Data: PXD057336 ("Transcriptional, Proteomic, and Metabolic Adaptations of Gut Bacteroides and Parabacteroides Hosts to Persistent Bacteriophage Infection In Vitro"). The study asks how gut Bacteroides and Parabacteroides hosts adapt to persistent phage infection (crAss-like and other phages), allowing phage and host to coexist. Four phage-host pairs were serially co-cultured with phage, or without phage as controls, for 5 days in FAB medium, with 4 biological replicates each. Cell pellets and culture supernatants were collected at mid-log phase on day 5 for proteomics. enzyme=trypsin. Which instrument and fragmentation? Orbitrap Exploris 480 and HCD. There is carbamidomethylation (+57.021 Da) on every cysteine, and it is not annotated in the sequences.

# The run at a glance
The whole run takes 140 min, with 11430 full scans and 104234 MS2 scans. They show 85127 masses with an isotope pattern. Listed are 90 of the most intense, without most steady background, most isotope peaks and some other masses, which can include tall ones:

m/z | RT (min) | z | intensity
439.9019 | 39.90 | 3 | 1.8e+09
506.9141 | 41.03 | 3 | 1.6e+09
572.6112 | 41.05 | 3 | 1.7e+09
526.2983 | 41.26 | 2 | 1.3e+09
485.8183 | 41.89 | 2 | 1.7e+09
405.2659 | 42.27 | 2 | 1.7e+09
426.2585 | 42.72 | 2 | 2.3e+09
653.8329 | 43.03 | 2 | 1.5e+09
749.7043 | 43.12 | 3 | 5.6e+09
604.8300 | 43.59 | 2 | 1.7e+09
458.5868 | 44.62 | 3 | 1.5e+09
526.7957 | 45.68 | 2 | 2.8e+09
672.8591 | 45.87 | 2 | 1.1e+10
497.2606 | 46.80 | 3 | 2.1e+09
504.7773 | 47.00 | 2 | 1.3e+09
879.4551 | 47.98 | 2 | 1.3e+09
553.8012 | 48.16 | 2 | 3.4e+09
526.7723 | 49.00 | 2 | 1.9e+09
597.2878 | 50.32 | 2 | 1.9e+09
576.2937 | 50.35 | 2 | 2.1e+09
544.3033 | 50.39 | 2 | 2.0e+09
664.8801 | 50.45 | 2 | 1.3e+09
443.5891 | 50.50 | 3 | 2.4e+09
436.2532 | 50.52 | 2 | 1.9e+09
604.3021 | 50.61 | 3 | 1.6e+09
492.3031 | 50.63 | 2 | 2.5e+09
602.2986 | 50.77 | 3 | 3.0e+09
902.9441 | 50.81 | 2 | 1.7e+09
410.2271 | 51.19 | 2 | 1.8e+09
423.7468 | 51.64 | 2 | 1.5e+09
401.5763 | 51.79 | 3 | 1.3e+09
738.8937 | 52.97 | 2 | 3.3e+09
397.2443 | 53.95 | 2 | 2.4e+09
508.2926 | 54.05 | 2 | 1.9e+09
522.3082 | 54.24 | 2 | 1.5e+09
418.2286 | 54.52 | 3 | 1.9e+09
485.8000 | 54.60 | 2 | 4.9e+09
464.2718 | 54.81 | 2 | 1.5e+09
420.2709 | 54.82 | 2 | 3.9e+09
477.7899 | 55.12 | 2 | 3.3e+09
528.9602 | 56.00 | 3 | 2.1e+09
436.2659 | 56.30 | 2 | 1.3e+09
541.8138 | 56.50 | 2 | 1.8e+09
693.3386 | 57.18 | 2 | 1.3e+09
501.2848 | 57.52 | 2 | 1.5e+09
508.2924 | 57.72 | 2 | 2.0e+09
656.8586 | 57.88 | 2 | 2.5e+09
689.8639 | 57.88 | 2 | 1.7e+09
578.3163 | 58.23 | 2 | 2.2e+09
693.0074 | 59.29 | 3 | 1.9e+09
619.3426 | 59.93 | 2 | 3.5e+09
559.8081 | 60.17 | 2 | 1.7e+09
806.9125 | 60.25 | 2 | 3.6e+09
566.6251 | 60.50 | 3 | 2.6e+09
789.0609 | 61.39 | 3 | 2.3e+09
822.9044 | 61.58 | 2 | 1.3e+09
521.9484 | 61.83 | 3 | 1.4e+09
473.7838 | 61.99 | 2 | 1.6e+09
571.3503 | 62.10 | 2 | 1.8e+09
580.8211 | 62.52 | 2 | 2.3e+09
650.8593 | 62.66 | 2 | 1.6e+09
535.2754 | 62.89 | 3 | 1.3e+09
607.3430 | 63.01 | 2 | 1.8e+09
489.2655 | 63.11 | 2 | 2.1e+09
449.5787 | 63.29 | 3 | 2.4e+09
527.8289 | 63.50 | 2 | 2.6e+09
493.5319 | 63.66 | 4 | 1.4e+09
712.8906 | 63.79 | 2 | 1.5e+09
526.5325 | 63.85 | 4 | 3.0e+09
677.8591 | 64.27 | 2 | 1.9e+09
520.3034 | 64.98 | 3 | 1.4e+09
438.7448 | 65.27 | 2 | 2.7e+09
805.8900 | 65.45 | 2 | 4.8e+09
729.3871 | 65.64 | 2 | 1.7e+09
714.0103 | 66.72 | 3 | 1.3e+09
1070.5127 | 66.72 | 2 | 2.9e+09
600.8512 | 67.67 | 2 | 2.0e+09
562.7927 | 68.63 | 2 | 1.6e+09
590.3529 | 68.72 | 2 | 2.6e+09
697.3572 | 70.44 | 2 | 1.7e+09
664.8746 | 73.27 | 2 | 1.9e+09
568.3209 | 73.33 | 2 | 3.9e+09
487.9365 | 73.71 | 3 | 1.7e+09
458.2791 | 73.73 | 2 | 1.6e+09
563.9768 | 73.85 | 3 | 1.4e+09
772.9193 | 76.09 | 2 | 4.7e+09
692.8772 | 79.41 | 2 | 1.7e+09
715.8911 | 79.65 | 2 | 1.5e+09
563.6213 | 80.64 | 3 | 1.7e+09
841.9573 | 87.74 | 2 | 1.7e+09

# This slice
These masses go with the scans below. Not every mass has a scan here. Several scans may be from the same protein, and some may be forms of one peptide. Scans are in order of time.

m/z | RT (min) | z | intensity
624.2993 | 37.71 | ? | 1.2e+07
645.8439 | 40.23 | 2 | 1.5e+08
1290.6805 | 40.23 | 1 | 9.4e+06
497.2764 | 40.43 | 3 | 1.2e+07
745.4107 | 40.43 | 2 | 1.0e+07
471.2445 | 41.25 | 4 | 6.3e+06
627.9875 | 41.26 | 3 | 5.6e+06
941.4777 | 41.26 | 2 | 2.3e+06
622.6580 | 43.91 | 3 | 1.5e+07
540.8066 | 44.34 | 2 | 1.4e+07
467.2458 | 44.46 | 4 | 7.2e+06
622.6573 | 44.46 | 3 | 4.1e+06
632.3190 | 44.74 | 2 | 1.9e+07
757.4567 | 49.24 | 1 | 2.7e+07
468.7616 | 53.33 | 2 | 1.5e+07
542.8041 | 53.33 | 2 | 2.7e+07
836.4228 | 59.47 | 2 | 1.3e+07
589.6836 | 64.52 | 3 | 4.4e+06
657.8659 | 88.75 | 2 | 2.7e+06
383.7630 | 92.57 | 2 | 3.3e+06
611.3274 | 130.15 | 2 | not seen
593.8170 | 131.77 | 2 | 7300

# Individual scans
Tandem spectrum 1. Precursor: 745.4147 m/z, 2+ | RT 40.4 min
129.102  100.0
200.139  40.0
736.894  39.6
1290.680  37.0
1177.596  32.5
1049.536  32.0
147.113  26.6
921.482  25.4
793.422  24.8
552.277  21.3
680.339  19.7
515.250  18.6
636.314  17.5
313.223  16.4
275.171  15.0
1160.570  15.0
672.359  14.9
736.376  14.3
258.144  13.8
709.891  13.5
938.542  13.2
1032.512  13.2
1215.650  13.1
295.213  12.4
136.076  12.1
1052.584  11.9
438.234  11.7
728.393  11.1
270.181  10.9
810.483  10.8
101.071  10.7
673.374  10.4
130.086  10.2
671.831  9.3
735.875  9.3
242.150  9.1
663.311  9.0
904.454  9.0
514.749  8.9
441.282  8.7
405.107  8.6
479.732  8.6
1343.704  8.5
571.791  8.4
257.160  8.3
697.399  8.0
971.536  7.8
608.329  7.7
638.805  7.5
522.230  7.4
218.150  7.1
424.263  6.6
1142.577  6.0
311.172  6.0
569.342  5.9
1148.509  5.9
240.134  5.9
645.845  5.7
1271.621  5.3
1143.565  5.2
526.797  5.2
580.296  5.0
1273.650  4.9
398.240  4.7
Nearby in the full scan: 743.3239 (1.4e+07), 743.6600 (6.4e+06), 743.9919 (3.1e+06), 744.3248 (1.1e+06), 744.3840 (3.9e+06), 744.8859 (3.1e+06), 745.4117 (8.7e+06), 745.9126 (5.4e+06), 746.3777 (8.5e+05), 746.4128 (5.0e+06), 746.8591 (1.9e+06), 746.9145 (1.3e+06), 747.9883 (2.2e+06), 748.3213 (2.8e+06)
Peak assignments: 147.113 = y1, 275.171 = y2, 438.234 = y3, 552.277 = y4, 680.339 = y5, 793.422 = y6, 921.482 = y7, 1049.536 = y8, 1177.596 = y9, 1290.680 = y10, 645.845 = y10^2, 709.891 = y11^2, 200.139 = b2, 313.223 = b3, 441.282 = b4, 569.342 = b5, 697.399 = b6, 810.483 = b7, 938.542 = b8, 1052.584 = b9, 526.797 = b9^2, 1215.650 = b10, 608.329 = b10^2, 1343.704 = b11, 672.359 = b11^2, 129.102 = y1-H2O, 130.086 = y1-NH3, 257.160 = y2-H2O, 258.144 = y2-NH3, 663.311 = y5-NH3, 904.454 = y7-NH3, 1032.512 = y8-NH3, 1160.570 = y9-NH3, 1273.650 = y10-NH3, 295.213 = b3-H2O, 736.894 = prec-NH3^2, 242.150 = int LQ, 101.071 = Imm-Q, 136.076 = Imm-Y
Putative peptide: AKLQQQLQNYQK, 90%

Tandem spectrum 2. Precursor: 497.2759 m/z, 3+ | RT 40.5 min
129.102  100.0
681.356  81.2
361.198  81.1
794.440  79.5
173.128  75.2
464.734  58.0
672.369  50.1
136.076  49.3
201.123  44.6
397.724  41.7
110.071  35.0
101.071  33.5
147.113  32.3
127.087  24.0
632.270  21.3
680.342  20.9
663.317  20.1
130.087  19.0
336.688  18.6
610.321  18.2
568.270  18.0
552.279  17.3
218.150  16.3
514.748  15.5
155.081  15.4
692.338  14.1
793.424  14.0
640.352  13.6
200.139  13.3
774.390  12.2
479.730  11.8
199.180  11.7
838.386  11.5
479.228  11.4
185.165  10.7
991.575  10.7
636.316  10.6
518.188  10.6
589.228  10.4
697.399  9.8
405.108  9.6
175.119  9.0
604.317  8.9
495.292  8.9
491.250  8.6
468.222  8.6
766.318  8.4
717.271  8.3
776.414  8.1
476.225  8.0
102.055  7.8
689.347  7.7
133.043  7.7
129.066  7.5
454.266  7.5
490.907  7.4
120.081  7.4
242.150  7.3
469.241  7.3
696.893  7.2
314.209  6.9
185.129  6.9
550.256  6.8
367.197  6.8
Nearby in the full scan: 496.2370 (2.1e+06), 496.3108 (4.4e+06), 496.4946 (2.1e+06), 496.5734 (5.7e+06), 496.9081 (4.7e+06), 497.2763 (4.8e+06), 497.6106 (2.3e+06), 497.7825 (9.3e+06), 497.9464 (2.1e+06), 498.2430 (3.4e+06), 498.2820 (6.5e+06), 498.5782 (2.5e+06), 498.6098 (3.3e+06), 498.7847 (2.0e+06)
Same neutral mass as scan 1, in a different charge state and at about the same time. The peaks in common include that scan's b2, b6, b11^2, y1, y4, y5 and y6.
Peak assignments: 147.113 = y1, 552.279 = y4, 680.342 = y5, 793.424 = y6, 200.139 = b2, 697.399 = b6, 672.369 = b11^2, 129.102 = y1-H2O, 130.087 = y1-NH3, 663.317 = y5-NH3, 101.071 = Imm-Q, 136.076 = Imm-Y
Putative peptide: AKLQQQLQNYQK, 90%

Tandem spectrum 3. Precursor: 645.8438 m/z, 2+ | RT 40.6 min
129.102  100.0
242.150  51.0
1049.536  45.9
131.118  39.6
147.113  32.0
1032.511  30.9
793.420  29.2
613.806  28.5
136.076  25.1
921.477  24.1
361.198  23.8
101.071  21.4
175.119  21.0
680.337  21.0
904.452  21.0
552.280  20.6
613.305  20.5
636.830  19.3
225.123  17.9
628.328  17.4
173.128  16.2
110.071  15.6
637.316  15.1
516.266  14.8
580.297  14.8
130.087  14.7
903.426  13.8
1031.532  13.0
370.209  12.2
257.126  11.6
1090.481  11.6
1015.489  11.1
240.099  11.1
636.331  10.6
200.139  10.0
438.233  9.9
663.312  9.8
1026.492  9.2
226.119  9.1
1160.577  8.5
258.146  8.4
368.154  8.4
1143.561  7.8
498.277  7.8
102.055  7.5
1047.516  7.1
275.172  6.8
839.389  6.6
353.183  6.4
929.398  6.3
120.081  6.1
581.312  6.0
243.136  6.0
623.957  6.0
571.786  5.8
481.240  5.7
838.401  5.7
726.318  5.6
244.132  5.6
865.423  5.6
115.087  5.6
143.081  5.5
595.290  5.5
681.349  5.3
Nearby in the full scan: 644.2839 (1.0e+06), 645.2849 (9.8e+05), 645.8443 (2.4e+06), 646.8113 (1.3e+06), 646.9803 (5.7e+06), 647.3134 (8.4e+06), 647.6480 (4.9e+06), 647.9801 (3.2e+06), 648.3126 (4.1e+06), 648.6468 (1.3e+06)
Relative to scan 2, the neutral mass is about 199.13 Da lighter. Recurring here: that scan's y1, y4, y5 and y6.
Peak assignments: 147.113 = y1, 275.172 = y2, 438.233 = y3, 552.280 = y4, 680.337 = y5, 793.420 = y6, 921.477 = y7, 1049.536 = y8, 242.150 = b2, 370.209 = b3, 129.102 = y1-H2O, 130.087 = y1-NH3, 258.146 = y2-NH3, 663.312 = y5-NH3, 904.452 = y7-NH3, 1032.511 = y8-NH3, 1160.577 = y9-NH3, 225.123 = b2-NH3, 353.183 = b3-NH3, 481.240 = b4-NH3, 257.126 = int QQ, 101.071 = Imm-Q, 136.076 = Imm-Y
Putative peptide: LQQQLQNYQK, 99%

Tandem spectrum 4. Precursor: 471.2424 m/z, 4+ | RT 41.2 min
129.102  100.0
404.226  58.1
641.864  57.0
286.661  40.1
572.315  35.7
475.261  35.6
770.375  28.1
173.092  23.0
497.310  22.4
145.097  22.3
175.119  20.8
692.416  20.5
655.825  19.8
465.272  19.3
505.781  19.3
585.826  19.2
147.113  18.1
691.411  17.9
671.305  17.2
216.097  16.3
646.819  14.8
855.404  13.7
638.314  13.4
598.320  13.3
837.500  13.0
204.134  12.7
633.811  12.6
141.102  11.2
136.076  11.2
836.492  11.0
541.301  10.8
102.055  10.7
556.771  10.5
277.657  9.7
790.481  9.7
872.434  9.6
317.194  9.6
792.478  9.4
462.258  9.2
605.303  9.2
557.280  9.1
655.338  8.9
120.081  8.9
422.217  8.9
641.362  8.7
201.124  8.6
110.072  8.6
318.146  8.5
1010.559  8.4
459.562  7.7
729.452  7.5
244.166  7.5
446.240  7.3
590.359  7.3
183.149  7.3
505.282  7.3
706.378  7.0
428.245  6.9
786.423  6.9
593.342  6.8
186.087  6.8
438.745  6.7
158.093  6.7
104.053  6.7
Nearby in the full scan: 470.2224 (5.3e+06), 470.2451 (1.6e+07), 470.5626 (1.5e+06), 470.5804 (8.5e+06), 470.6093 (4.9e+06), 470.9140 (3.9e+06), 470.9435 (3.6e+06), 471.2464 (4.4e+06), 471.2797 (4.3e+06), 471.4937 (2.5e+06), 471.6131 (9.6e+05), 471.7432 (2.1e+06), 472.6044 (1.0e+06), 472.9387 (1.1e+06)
Peak assignments: 175.119 = y1, 317.194 = y3, 404.226 = y4, 475.261 = y5, 572.315 = y6, 286.661 = y6^2, 855.404 = b8, 556.771 = b10^2, 605.303 = b11^2, 655.825 = b12^2, 158.093 = y1-NH3, 277.657 = y6-H2O^2, 646.819 = b12-H2O^2, 102.055 = Imm-E, 104.053 = Imm-M, 110.072 = Imm-H
Putative peptide: M(+15.99)LHGLSEAKEPTPASAAR, 90%

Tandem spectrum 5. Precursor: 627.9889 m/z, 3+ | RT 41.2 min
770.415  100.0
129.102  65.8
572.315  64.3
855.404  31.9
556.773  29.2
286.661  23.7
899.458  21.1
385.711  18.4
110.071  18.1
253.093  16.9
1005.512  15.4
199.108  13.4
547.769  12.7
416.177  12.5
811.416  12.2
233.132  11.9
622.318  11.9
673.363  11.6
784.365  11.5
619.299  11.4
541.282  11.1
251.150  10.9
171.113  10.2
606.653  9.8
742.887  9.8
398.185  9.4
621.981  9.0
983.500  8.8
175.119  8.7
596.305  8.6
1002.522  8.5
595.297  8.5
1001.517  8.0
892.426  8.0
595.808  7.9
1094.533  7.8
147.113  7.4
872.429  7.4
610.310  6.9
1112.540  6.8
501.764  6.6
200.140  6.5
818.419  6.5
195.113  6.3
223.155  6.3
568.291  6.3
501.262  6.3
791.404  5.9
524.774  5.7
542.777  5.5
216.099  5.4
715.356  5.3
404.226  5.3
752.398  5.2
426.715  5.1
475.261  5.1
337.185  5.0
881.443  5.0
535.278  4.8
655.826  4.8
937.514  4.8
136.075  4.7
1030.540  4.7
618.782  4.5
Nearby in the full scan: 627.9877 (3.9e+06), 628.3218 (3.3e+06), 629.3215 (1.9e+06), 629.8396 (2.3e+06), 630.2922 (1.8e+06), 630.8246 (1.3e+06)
The same neutral mass as scan 4, at another charge and at about the same time. Shared peaks include that scan's b8, b10^2, b12^2, y1, y4, y5, y6 and y6^2.
Peak assignments: 175.119 = y1, 404.226 = y4, 475.261 = y5, 572.315 = y6, 286.661 = y6^2, 673.363 = y7, 337.185 = y7^2, 770.415 = y8, 385.711 = y8^2, 899.458 = y9, 742.887 = y15^2, 811.416 = y16^2, 398.185 = b3, 568.291 = b5, 784.365 = b7, 855.404 = b8, 983.500 = b9, 1112.540 = b10, 556.773 = b10^2, 655.826 = b12^2, 752.398 = y8-H2O, 881.443 = y9-H2O, 541.282 = y11-NH3^2, 791.404 = b8-CH4SO, 1094.533 = b10-H2O, 547.769 = b10-H2O^2, 233.132 = a2, 606.653 = prec-CH4SO^3, 621.981 = prec-H2O^3, 622.318 = prec-NH3^3, 171.113 = int GL, 199.108 = int PT, 200.140 = int AK, 223.155 = int LH-CO, 251.150 = int LH, 110.071 = Imm-H
Putative peptide: M(+15.99)LHGLSEAKEPTPASAAR, 99%

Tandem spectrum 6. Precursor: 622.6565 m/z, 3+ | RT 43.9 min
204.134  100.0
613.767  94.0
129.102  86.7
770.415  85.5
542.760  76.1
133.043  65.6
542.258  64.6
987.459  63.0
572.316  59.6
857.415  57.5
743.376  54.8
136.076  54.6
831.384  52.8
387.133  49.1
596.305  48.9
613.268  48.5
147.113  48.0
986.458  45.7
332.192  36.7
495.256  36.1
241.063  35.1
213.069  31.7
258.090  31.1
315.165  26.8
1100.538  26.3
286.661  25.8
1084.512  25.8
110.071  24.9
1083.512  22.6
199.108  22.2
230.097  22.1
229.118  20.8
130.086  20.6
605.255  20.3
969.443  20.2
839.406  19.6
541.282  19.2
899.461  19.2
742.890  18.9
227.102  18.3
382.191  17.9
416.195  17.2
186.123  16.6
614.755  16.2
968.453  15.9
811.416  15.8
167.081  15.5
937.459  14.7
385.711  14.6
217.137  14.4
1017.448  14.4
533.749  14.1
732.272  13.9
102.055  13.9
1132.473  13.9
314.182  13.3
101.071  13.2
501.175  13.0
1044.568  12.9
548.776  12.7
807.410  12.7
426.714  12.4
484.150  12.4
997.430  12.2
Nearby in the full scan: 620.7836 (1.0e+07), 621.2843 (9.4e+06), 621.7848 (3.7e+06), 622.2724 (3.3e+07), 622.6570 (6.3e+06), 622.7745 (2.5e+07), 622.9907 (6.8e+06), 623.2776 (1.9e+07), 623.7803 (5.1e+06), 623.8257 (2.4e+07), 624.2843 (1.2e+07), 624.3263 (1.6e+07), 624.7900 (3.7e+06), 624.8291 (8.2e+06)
Compared with scan 4, the neutral mass is about 15.99 Da lighter. Recurring here: that scan's y6 and y6^2. Shifted by that mass, divided by the ion's charge: that scan's b8 to 839.406, b10^2 to 548.776.
Peak assignments: 572.316 = y6, 286.661 = y6^2, 770.415 = y8, 385.711 = y8^2, 899.461 = y9, 742.890 = y15^2, 811.416 = y16^2, 382.191 = b3, 839.406 = b8, 548.776 = b10^2, 541.282 = y11-NH3^2, 217.137 = a2, 102.055 = Imm-E, 110.071 = Imm-H
Putative peptide: MLHGLSEAKEPTPASAAR, 90%
Apparently also in the isolation window: CPENFTYQGK/2 at m/z 622.27, with 147.113 = y1, 204.134 = y2, 258.090 = b2, 332.192 = y3, 387.133 = b3, 495.256 = y4, 501.175 = b4, 596.305 = y5, 743.376 = y6, 857.415 = y7, 986.458 = y8, 1083.512 = y9

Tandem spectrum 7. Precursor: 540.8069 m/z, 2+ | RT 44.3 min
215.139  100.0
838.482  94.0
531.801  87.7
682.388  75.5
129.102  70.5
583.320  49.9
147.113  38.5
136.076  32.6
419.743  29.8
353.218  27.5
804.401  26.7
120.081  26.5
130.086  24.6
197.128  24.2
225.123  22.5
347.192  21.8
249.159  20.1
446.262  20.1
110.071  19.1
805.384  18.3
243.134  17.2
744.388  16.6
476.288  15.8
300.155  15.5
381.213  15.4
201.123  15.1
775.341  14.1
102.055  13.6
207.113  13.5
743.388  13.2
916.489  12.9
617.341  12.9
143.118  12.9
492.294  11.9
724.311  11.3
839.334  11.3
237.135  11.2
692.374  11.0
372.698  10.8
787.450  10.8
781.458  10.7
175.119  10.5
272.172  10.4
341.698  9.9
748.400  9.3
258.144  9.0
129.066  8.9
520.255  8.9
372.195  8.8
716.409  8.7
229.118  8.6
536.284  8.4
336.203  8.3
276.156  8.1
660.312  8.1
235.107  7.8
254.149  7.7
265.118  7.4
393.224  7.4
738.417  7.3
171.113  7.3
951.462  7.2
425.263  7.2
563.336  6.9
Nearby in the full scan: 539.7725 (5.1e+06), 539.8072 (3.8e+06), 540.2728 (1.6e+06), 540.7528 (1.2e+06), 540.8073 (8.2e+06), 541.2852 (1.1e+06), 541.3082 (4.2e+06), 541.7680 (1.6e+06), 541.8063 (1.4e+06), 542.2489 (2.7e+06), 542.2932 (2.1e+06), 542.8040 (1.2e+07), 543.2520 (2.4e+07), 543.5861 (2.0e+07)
Peak assignments: 147.113 = y1, 276.156 = y2, 347.192 = y3, 446.262 = y4, 583.320 = y5, 682.388 = y6, 341.698 = y6^2, 781.458 = y7, 838.482 = y8, 419.743 = y8^2, 476.288 = y9^2, 243.134 = b2, 300.155 = b3, 129.102 = y1-H2O, 130.086 = y1-NH3, 258.144 = y2-H2O, 225.123 = b2-H2O, 381.213 = b4-H2O, 617.341 = b6-H2O, 716.409 = b7-H2O, 787.450 = b8-H2O, 916.489 = b9-H2O, 102.055 = a1, 215.139 = a2, 531.801 = prec-H2O^2, 143.118 = int LG-CO, 171.113 = int LG, 237.135 = int VH, 336.203 = int VVH, 393.224 = int GVVH, 110.071 = Imm-H
Putative peptide: ELGVVHVAEK, 99%

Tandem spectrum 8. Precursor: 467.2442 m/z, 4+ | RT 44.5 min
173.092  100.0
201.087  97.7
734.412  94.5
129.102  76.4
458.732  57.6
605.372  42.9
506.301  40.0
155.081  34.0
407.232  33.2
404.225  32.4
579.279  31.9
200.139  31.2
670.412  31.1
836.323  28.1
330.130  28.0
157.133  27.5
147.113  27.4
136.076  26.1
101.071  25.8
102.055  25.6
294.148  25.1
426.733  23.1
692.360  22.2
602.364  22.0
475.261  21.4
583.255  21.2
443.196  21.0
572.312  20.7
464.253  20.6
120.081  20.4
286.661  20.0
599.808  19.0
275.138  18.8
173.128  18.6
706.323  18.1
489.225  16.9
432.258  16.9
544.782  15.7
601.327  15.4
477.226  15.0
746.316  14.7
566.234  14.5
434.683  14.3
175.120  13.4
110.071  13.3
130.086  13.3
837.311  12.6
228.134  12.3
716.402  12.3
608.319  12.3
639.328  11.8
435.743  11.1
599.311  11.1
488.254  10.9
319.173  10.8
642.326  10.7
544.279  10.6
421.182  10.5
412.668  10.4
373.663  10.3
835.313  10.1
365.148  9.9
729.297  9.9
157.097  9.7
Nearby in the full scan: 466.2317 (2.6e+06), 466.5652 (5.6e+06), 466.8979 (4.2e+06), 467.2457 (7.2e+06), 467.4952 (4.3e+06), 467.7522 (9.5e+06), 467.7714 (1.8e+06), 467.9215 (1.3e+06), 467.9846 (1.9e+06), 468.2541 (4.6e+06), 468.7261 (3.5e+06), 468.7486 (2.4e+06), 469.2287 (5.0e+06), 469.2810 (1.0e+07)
Relative to scan 4, the neutral mass is about 15.99 Da lighter. The peaks in common include scan 4's y1, y4, y5, y6 and y6^2.
Peak assignments: 175.120 = y1, 404.225 = y4, 475.261 = y5, 572.312 = y6, 286.661 = y6^2, 639.328 = b6, 488.254 = b14^3, 102.055 = Imm-E, 110.071 = Imm-H
Putative peptide: MLHGLSEAKEPTPASAAR, 90%
Apparently also in the isolation window: AEEVVLM(+15.99)K/2 at m/z 467.75, with 147.113 = y1, 201.087 = b2, 294.148 = y2, 330.130 = b3, 407.232 = y3, 506.301 = y4, 605.372 = y5, 734.412 = y6

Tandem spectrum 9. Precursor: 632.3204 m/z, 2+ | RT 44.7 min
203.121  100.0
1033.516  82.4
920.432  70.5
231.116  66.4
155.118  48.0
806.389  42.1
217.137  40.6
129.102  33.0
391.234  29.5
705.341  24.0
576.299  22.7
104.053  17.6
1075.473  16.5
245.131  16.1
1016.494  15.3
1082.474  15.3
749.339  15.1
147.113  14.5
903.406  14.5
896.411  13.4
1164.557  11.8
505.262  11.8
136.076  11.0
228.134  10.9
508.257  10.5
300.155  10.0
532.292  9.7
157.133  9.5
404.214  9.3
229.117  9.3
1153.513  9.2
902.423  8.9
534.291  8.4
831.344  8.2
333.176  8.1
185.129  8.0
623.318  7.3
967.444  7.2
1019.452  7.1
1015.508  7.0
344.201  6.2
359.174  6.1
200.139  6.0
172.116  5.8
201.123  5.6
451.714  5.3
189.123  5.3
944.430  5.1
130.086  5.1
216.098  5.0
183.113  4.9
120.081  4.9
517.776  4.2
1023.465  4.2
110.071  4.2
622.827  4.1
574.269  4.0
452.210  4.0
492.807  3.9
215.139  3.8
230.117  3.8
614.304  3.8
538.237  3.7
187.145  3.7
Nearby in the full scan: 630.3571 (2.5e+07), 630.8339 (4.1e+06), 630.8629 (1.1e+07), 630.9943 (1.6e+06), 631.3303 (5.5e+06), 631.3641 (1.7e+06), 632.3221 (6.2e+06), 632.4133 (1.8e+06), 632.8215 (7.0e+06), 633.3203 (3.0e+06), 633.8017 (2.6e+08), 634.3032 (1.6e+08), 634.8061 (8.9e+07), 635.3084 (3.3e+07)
Peak assignments: 147.113 = y1, 333.176 = y3, 404.214 = y4, 505.262 = y5, 576.299 = y6, 705.341 = y7, 806.389 = y8, 920.432 = y9, 1033.516 = y10, 1164.557 = y11, 231.116 = b2, 344.201 = b3, 129.102 = y1-H2O, 130.086 = y1-NH3, 902.423 = y9-H2O, 903.406 = y9-NH3, 451.714 = y9-H2O^2, 452.210 = y9-NH3^2, 1015.508 = y10-H2O, 1016.494 = y10-NH3, 508.257 = y10-H2O^2, 574.269 = y11-NH3^2, 203.121 = a2, 200.139 = int LN-CO, 216.098 = int NT, 217.137 = int ML-CO, 228.134 = int LN, 245.131 = int ML, 359.174 = int MLN, 104.053 = Imm-M
Putative peptide: VMLNTEATAGEK, 90%

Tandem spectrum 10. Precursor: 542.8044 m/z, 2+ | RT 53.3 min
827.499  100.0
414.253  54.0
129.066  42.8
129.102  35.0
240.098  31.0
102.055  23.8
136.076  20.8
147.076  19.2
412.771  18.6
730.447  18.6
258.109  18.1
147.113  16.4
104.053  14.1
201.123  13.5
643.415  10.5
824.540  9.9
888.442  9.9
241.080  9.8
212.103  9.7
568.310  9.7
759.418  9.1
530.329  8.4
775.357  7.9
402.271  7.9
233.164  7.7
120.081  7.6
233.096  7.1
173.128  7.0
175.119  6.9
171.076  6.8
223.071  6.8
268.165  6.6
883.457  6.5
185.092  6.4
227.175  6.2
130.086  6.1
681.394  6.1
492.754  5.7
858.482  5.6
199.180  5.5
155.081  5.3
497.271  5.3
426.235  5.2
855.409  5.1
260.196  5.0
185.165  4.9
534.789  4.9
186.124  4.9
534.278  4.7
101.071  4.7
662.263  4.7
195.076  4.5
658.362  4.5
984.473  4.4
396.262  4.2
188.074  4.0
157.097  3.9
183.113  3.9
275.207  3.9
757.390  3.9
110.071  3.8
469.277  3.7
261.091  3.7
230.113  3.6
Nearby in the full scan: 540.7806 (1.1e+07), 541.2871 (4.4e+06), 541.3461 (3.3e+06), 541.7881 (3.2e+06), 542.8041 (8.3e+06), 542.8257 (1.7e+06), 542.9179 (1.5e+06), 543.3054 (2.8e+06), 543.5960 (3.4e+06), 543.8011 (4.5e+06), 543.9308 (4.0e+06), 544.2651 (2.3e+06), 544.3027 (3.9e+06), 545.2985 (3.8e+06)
Peak assignments: 147.113 = y1, 260.196 = y2, 402.271 = y4, 530.329 = y5, 643.415 = y6, 730.447 = y7, 827.499 = y8, 414.253 = y8^2, 258.109 = b2, 129.102 = y1-H2O, 130.086 = y1-NH3, 469.277 = y9-H2O^2, 240.098 = b2-H2O, 241.080 = b2-NH3, 102.055 = a1, 230.113 = a2, 157.097 = int PS-CO, 173.128 = int SL-CO, 183.113 = int SL-H2O, 185.092 = int PS, 201.123 = int SL, 426.235 = int QPSL, 497.271 = int PSLQA, 568.310 = int PSLQAA, 101.071 = Imm-Q
Putative peptide: EQPSLQAALK, 99%

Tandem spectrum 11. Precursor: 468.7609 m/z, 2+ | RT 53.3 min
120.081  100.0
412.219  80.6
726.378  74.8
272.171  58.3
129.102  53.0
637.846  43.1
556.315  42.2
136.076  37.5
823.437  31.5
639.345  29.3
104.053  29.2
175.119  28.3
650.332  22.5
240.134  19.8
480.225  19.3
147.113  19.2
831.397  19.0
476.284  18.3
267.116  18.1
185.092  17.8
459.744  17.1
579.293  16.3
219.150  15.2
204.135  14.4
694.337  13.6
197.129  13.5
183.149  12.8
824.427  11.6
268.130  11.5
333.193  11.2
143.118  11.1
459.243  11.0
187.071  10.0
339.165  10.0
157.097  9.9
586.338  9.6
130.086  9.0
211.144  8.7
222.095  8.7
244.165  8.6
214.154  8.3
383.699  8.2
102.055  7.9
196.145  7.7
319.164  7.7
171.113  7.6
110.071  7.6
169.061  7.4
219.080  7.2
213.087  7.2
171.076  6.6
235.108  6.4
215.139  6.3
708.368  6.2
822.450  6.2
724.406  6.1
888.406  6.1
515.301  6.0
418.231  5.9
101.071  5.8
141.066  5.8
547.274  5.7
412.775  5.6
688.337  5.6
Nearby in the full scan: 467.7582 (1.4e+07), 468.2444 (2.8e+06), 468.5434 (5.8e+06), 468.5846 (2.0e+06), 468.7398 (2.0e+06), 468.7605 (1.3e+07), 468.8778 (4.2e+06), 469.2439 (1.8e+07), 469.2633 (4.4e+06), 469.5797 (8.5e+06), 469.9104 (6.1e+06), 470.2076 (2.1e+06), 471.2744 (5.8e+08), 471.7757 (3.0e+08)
Peak assignments: 175.119 = y1, 476.284 = y4, 639.345 = y5, 726.378 = y6, 823.437 = y7, 412.219 = y7^2, 211.144 = b2, 708.368 = y6-H2O, 183.149 = a2, 136.076 = Imm-Y
Putative peptide: LPSYSLTR, 98%

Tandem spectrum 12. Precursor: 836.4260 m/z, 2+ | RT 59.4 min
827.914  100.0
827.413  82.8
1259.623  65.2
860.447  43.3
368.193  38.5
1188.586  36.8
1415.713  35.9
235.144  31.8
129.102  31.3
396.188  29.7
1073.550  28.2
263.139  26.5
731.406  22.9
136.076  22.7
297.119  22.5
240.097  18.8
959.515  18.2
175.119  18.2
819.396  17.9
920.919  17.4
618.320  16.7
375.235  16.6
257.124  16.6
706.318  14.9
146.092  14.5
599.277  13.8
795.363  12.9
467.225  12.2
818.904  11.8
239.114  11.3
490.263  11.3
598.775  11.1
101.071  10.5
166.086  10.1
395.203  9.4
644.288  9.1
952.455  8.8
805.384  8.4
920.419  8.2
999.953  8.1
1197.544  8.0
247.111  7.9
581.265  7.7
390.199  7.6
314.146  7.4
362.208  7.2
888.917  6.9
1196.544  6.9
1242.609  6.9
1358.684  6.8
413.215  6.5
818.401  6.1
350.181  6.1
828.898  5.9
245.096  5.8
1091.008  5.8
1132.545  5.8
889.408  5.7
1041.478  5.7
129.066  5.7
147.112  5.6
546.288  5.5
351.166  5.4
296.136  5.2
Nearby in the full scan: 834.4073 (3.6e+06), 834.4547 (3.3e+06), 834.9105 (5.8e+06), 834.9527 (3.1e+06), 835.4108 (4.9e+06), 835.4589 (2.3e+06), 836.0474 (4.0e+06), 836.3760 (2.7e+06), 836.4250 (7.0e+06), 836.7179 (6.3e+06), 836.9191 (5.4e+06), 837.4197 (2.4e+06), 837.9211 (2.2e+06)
Peak assignments: 175.119 = y1, 375.235 = y3, 490.263 = y4, 618.320 = y5, 731.406 = y6, 860.447 = y7, 959.515 = y8, 1073.550 = y9, 1188.586 = y10, 1259.623 = y11, 1358.684 = y12, 1415.713 = y13, 257.124 = b2, 314.146 = b3, 413.215 = b4, 599.277 = b6, 239.114 = b2-H2O, 240.097 = b2-NH3, 296.136 = b3-H2O, 297.119 = b3-NH3, 395.203 = b4-H2O, 396.188 = b4-NH3, 467.225 = b5-NH3, 581.265 = b6-H2O, 795.363 = b8-NH3, 101.071 = a1, 827.413 = prec-H2O^2, 827.914 = prec-H2O^2 isotope
Putative peptide: QQGVADNVELQDSIR, 90%
Apparently also in the isolation window: YVVM(+15.99)SAPSKDDTPM(+15.99)FVCGVNEK/3 at m/z 836.05, with 147.112 = y1, 263.139 = b2, 362.208 = b3, 390.199 = y3, 546.288 = y5, 706.318 = y6, 805.384 = y7, 952.455 = y8, 1196.544 = y10

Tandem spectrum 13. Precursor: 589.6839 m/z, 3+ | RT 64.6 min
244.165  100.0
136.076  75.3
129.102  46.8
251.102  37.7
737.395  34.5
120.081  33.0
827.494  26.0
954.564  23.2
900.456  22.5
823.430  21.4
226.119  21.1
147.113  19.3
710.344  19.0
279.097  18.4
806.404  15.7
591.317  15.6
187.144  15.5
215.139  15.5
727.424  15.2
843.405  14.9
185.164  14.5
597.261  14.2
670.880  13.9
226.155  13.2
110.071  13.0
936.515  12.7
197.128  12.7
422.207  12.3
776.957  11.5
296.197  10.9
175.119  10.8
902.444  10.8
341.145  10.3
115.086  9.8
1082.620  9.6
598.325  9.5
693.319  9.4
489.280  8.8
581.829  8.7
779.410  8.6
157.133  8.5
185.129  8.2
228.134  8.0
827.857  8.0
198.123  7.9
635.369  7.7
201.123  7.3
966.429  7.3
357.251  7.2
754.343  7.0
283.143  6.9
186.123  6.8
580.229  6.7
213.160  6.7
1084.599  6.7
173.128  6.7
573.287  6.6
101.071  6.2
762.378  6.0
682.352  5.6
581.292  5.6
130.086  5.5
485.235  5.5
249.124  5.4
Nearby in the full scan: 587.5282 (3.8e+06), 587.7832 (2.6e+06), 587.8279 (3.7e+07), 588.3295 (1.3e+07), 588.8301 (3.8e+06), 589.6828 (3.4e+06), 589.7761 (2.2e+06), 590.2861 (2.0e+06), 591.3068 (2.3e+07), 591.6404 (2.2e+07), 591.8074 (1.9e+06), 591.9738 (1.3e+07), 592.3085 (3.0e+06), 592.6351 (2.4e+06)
Peak assignments: 147.113 = y1, 827.494 = y8, 1084.599 = y10, 670.880 = y13^2, 727.424 = y14^2, 776.957 = y15^2, 215.139 = b2, 129.102 = y1-H2O, 130.086 = y1-NH3, 197.128 = b2-H2O, 296.197 = b3-H2O, 187.144 = a2, 101.071 = Imm-Q
Putative peptide: LTVLAGKEQPSLQAALK, 90%

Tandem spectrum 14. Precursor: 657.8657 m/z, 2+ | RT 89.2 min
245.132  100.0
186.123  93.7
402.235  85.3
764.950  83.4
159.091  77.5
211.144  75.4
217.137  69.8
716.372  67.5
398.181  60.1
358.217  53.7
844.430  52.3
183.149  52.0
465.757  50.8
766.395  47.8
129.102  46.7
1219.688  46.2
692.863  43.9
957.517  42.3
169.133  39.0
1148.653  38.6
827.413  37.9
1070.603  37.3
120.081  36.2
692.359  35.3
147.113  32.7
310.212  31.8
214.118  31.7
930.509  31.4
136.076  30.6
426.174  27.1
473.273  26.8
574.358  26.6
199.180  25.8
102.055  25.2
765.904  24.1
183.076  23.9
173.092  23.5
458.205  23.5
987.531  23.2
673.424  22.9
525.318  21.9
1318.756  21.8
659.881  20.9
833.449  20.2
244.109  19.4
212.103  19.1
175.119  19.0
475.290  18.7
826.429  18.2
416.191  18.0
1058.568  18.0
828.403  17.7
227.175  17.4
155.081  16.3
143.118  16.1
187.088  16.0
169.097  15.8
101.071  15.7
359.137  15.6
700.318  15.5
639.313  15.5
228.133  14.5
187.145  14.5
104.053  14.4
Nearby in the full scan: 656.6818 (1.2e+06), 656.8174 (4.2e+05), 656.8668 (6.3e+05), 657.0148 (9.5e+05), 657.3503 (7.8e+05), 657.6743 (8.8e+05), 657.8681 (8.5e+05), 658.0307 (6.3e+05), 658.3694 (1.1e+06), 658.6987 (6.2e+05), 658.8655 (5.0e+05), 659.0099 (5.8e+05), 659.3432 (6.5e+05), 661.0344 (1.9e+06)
Peak assignments: 147.113 = y1, 402.235 = y4, 473.273 = y5, 716.372 = y7, 844.430 = y8, 957.517 = y9, 1070.603 = y10, 245.132 = b2, 358.217 = b3, 129.102 = y1-H2O, 826.429 = y8-H2O, 827.413 = y8-NH3, 217.137 = a2, 101.071 = Imm-Q, 104.053 = Imm-M, 159.091 = Imm-W
Putative peptide: LMLLQGWAPASK, 99%

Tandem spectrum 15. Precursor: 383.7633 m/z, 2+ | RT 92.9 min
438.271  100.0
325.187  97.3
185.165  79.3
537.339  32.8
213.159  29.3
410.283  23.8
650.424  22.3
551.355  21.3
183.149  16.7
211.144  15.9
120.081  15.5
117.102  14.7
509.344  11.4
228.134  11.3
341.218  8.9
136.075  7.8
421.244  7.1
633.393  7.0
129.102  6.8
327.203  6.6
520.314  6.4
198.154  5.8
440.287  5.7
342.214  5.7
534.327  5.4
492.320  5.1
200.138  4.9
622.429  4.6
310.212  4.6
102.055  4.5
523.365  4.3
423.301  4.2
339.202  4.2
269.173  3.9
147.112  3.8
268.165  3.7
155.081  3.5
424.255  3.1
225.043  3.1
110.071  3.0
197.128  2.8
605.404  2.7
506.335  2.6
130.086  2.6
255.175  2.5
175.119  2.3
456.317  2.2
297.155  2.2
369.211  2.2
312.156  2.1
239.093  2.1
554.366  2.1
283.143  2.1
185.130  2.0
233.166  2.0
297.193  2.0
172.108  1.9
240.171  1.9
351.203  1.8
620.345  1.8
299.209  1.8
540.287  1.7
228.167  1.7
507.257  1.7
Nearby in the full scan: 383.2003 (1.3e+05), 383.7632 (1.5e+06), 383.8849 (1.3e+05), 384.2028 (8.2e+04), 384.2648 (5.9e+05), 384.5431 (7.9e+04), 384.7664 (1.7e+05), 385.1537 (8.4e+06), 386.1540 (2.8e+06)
Peak assignments: -
Putative peptide: unassigned

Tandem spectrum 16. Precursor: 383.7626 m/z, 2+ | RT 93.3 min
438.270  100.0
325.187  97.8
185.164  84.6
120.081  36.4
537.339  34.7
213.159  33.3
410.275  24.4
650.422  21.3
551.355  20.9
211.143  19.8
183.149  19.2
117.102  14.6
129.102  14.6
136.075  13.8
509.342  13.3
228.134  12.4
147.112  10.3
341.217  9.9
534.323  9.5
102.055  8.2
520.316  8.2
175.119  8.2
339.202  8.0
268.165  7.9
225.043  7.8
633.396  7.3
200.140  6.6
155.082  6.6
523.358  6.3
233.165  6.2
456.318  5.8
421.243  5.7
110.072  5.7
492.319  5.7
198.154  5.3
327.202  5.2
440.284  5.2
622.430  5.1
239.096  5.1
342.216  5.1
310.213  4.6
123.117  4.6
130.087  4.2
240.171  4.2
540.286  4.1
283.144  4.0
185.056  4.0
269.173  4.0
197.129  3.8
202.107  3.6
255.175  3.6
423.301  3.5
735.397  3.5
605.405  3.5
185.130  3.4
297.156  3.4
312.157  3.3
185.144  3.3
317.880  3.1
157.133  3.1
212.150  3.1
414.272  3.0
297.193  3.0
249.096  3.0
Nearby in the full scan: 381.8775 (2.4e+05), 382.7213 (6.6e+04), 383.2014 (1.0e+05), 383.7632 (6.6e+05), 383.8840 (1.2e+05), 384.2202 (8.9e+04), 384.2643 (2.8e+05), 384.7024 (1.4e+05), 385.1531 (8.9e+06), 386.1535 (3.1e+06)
Peak assignments: -
Putative peptide: no peptide assigned

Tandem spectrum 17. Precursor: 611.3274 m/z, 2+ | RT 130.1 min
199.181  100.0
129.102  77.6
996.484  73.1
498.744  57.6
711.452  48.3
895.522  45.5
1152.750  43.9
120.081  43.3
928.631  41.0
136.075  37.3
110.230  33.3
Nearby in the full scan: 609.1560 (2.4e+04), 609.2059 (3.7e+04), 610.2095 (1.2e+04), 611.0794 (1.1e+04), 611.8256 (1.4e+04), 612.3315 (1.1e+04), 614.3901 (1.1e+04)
Peak assignments: -
Putative peptide: none found

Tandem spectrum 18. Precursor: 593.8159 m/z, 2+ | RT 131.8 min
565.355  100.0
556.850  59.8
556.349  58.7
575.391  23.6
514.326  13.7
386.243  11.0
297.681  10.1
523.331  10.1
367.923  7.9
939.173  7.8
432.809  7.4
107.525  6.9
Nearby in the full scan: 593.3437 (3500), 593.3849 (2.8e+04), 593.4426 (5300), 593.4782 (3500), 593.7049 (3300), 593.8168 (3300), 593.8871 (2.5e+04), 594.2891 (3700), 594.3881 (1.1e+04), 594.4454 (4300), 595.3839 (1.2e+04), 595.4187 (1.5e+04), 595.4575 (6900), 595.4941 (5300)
Peak assignments: 565.355 = y4
Putative peptide: SYNKEYRVK, 60% or other, 40%

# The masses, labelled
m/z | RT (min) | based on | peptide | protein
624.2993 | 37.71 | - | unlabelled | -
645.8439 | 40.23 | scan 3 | LQQQLQNYQK | V-type ATP synthase subunit I (A0AAQ0RQ36)
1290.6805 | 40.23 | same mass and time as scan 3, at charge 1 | LQQQLQNYQK | V-type ATP synthase subunit I (A0AAQ0RQ36)
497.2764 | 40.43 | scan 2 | AKLQQQLQNYQK | V-type ATP synthase subunit I (A0AAQ0RQ36)
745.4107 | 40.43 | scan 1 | AKLQQQLQNYQK | V-type ATP synthase subunit I (A0AAQ0RQ36)
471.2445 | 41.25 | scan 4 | M(+15.99)LHGLSEAKEPTPASAAR | V-type ATP synthase subunit I (A0AAQ0RQ36)
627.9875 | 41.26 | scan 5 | M(+15.99)LHGLSEAKEPTPASAAR | V-type ATP synthase subunit I (A0AAQ0RQ36)
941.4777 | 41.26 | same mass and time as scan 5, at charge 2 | M(+15.99)LHGLSEAKEPTPASAAR | V-type ATP synthase subunit I (A0AAQ0RQ36)
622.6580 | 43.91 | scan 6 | MLHGLSEAKEPTPASAAR | V-type ATP synthase subunit I (A0AAQ0RQ36)
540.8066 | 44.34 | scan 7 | ELGVVHVAEK | V-type ATP synthase subunit I (A0AAQ0RQ36)
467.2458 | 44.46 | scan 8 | MLHGLSEAKEPTPASAAR | V-type ATP synthase subunit I (A0AAQ0RQ36)
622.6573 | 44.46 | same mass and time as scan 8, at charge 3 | MLHGLSEAKEPTPASAAR | V-type ATP synthase subunit I (A0AAQ0RQ36)
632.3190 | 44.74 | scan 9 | VMLNTEATAGEK | V-type ATP synthase subunit I (A0AAQ0RQ36)
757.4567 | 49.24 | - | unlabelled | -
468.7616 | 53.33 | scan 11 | LPSYSLTR | V-type ATP synthase subunit I (A0AAQ0RQ36)
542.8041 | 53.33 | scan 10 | EQPSLQAALK | V-type ATP synthase subunit I (A0AAQ0RQ36)
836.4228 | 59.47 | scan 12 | QQGVADNVELQDSIR | V-type ATP synthase subunit I (A0AAQ0RQ36)
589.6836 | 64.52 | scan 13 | LTVLAGKEQPSLQAALK | V-type ATP synthase subunit I (A0AAQ0RQ36)
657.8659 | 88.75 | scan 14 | LMLLQGWAPASK | V-type ATP synthase subunit I (A0AAQ0RQ36)
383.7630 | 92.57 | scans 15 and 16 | unlabelled | -
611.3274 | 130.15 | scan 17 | unlabelled | -
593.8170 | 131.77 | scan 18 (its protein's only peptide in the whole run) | SYNKEYRVK (uncertain) | Peptidase (A0A9Q4MTV7), if the peptide is right (rests on one peptide)

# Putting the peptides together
- Scans 1, 2, 3, 4, 5, 6, 7, 8, 9, 10, 11, 12, 13 and 14: 10 peptides of V-type ATP synthase subunit I (DWX27_22710, A0AAQ0RQ36, Bacteroides intestinalis). These scans cover residues 26-50, 61-78, 94-105, 182-189, 208-224 and 235-258 of its 601 residues.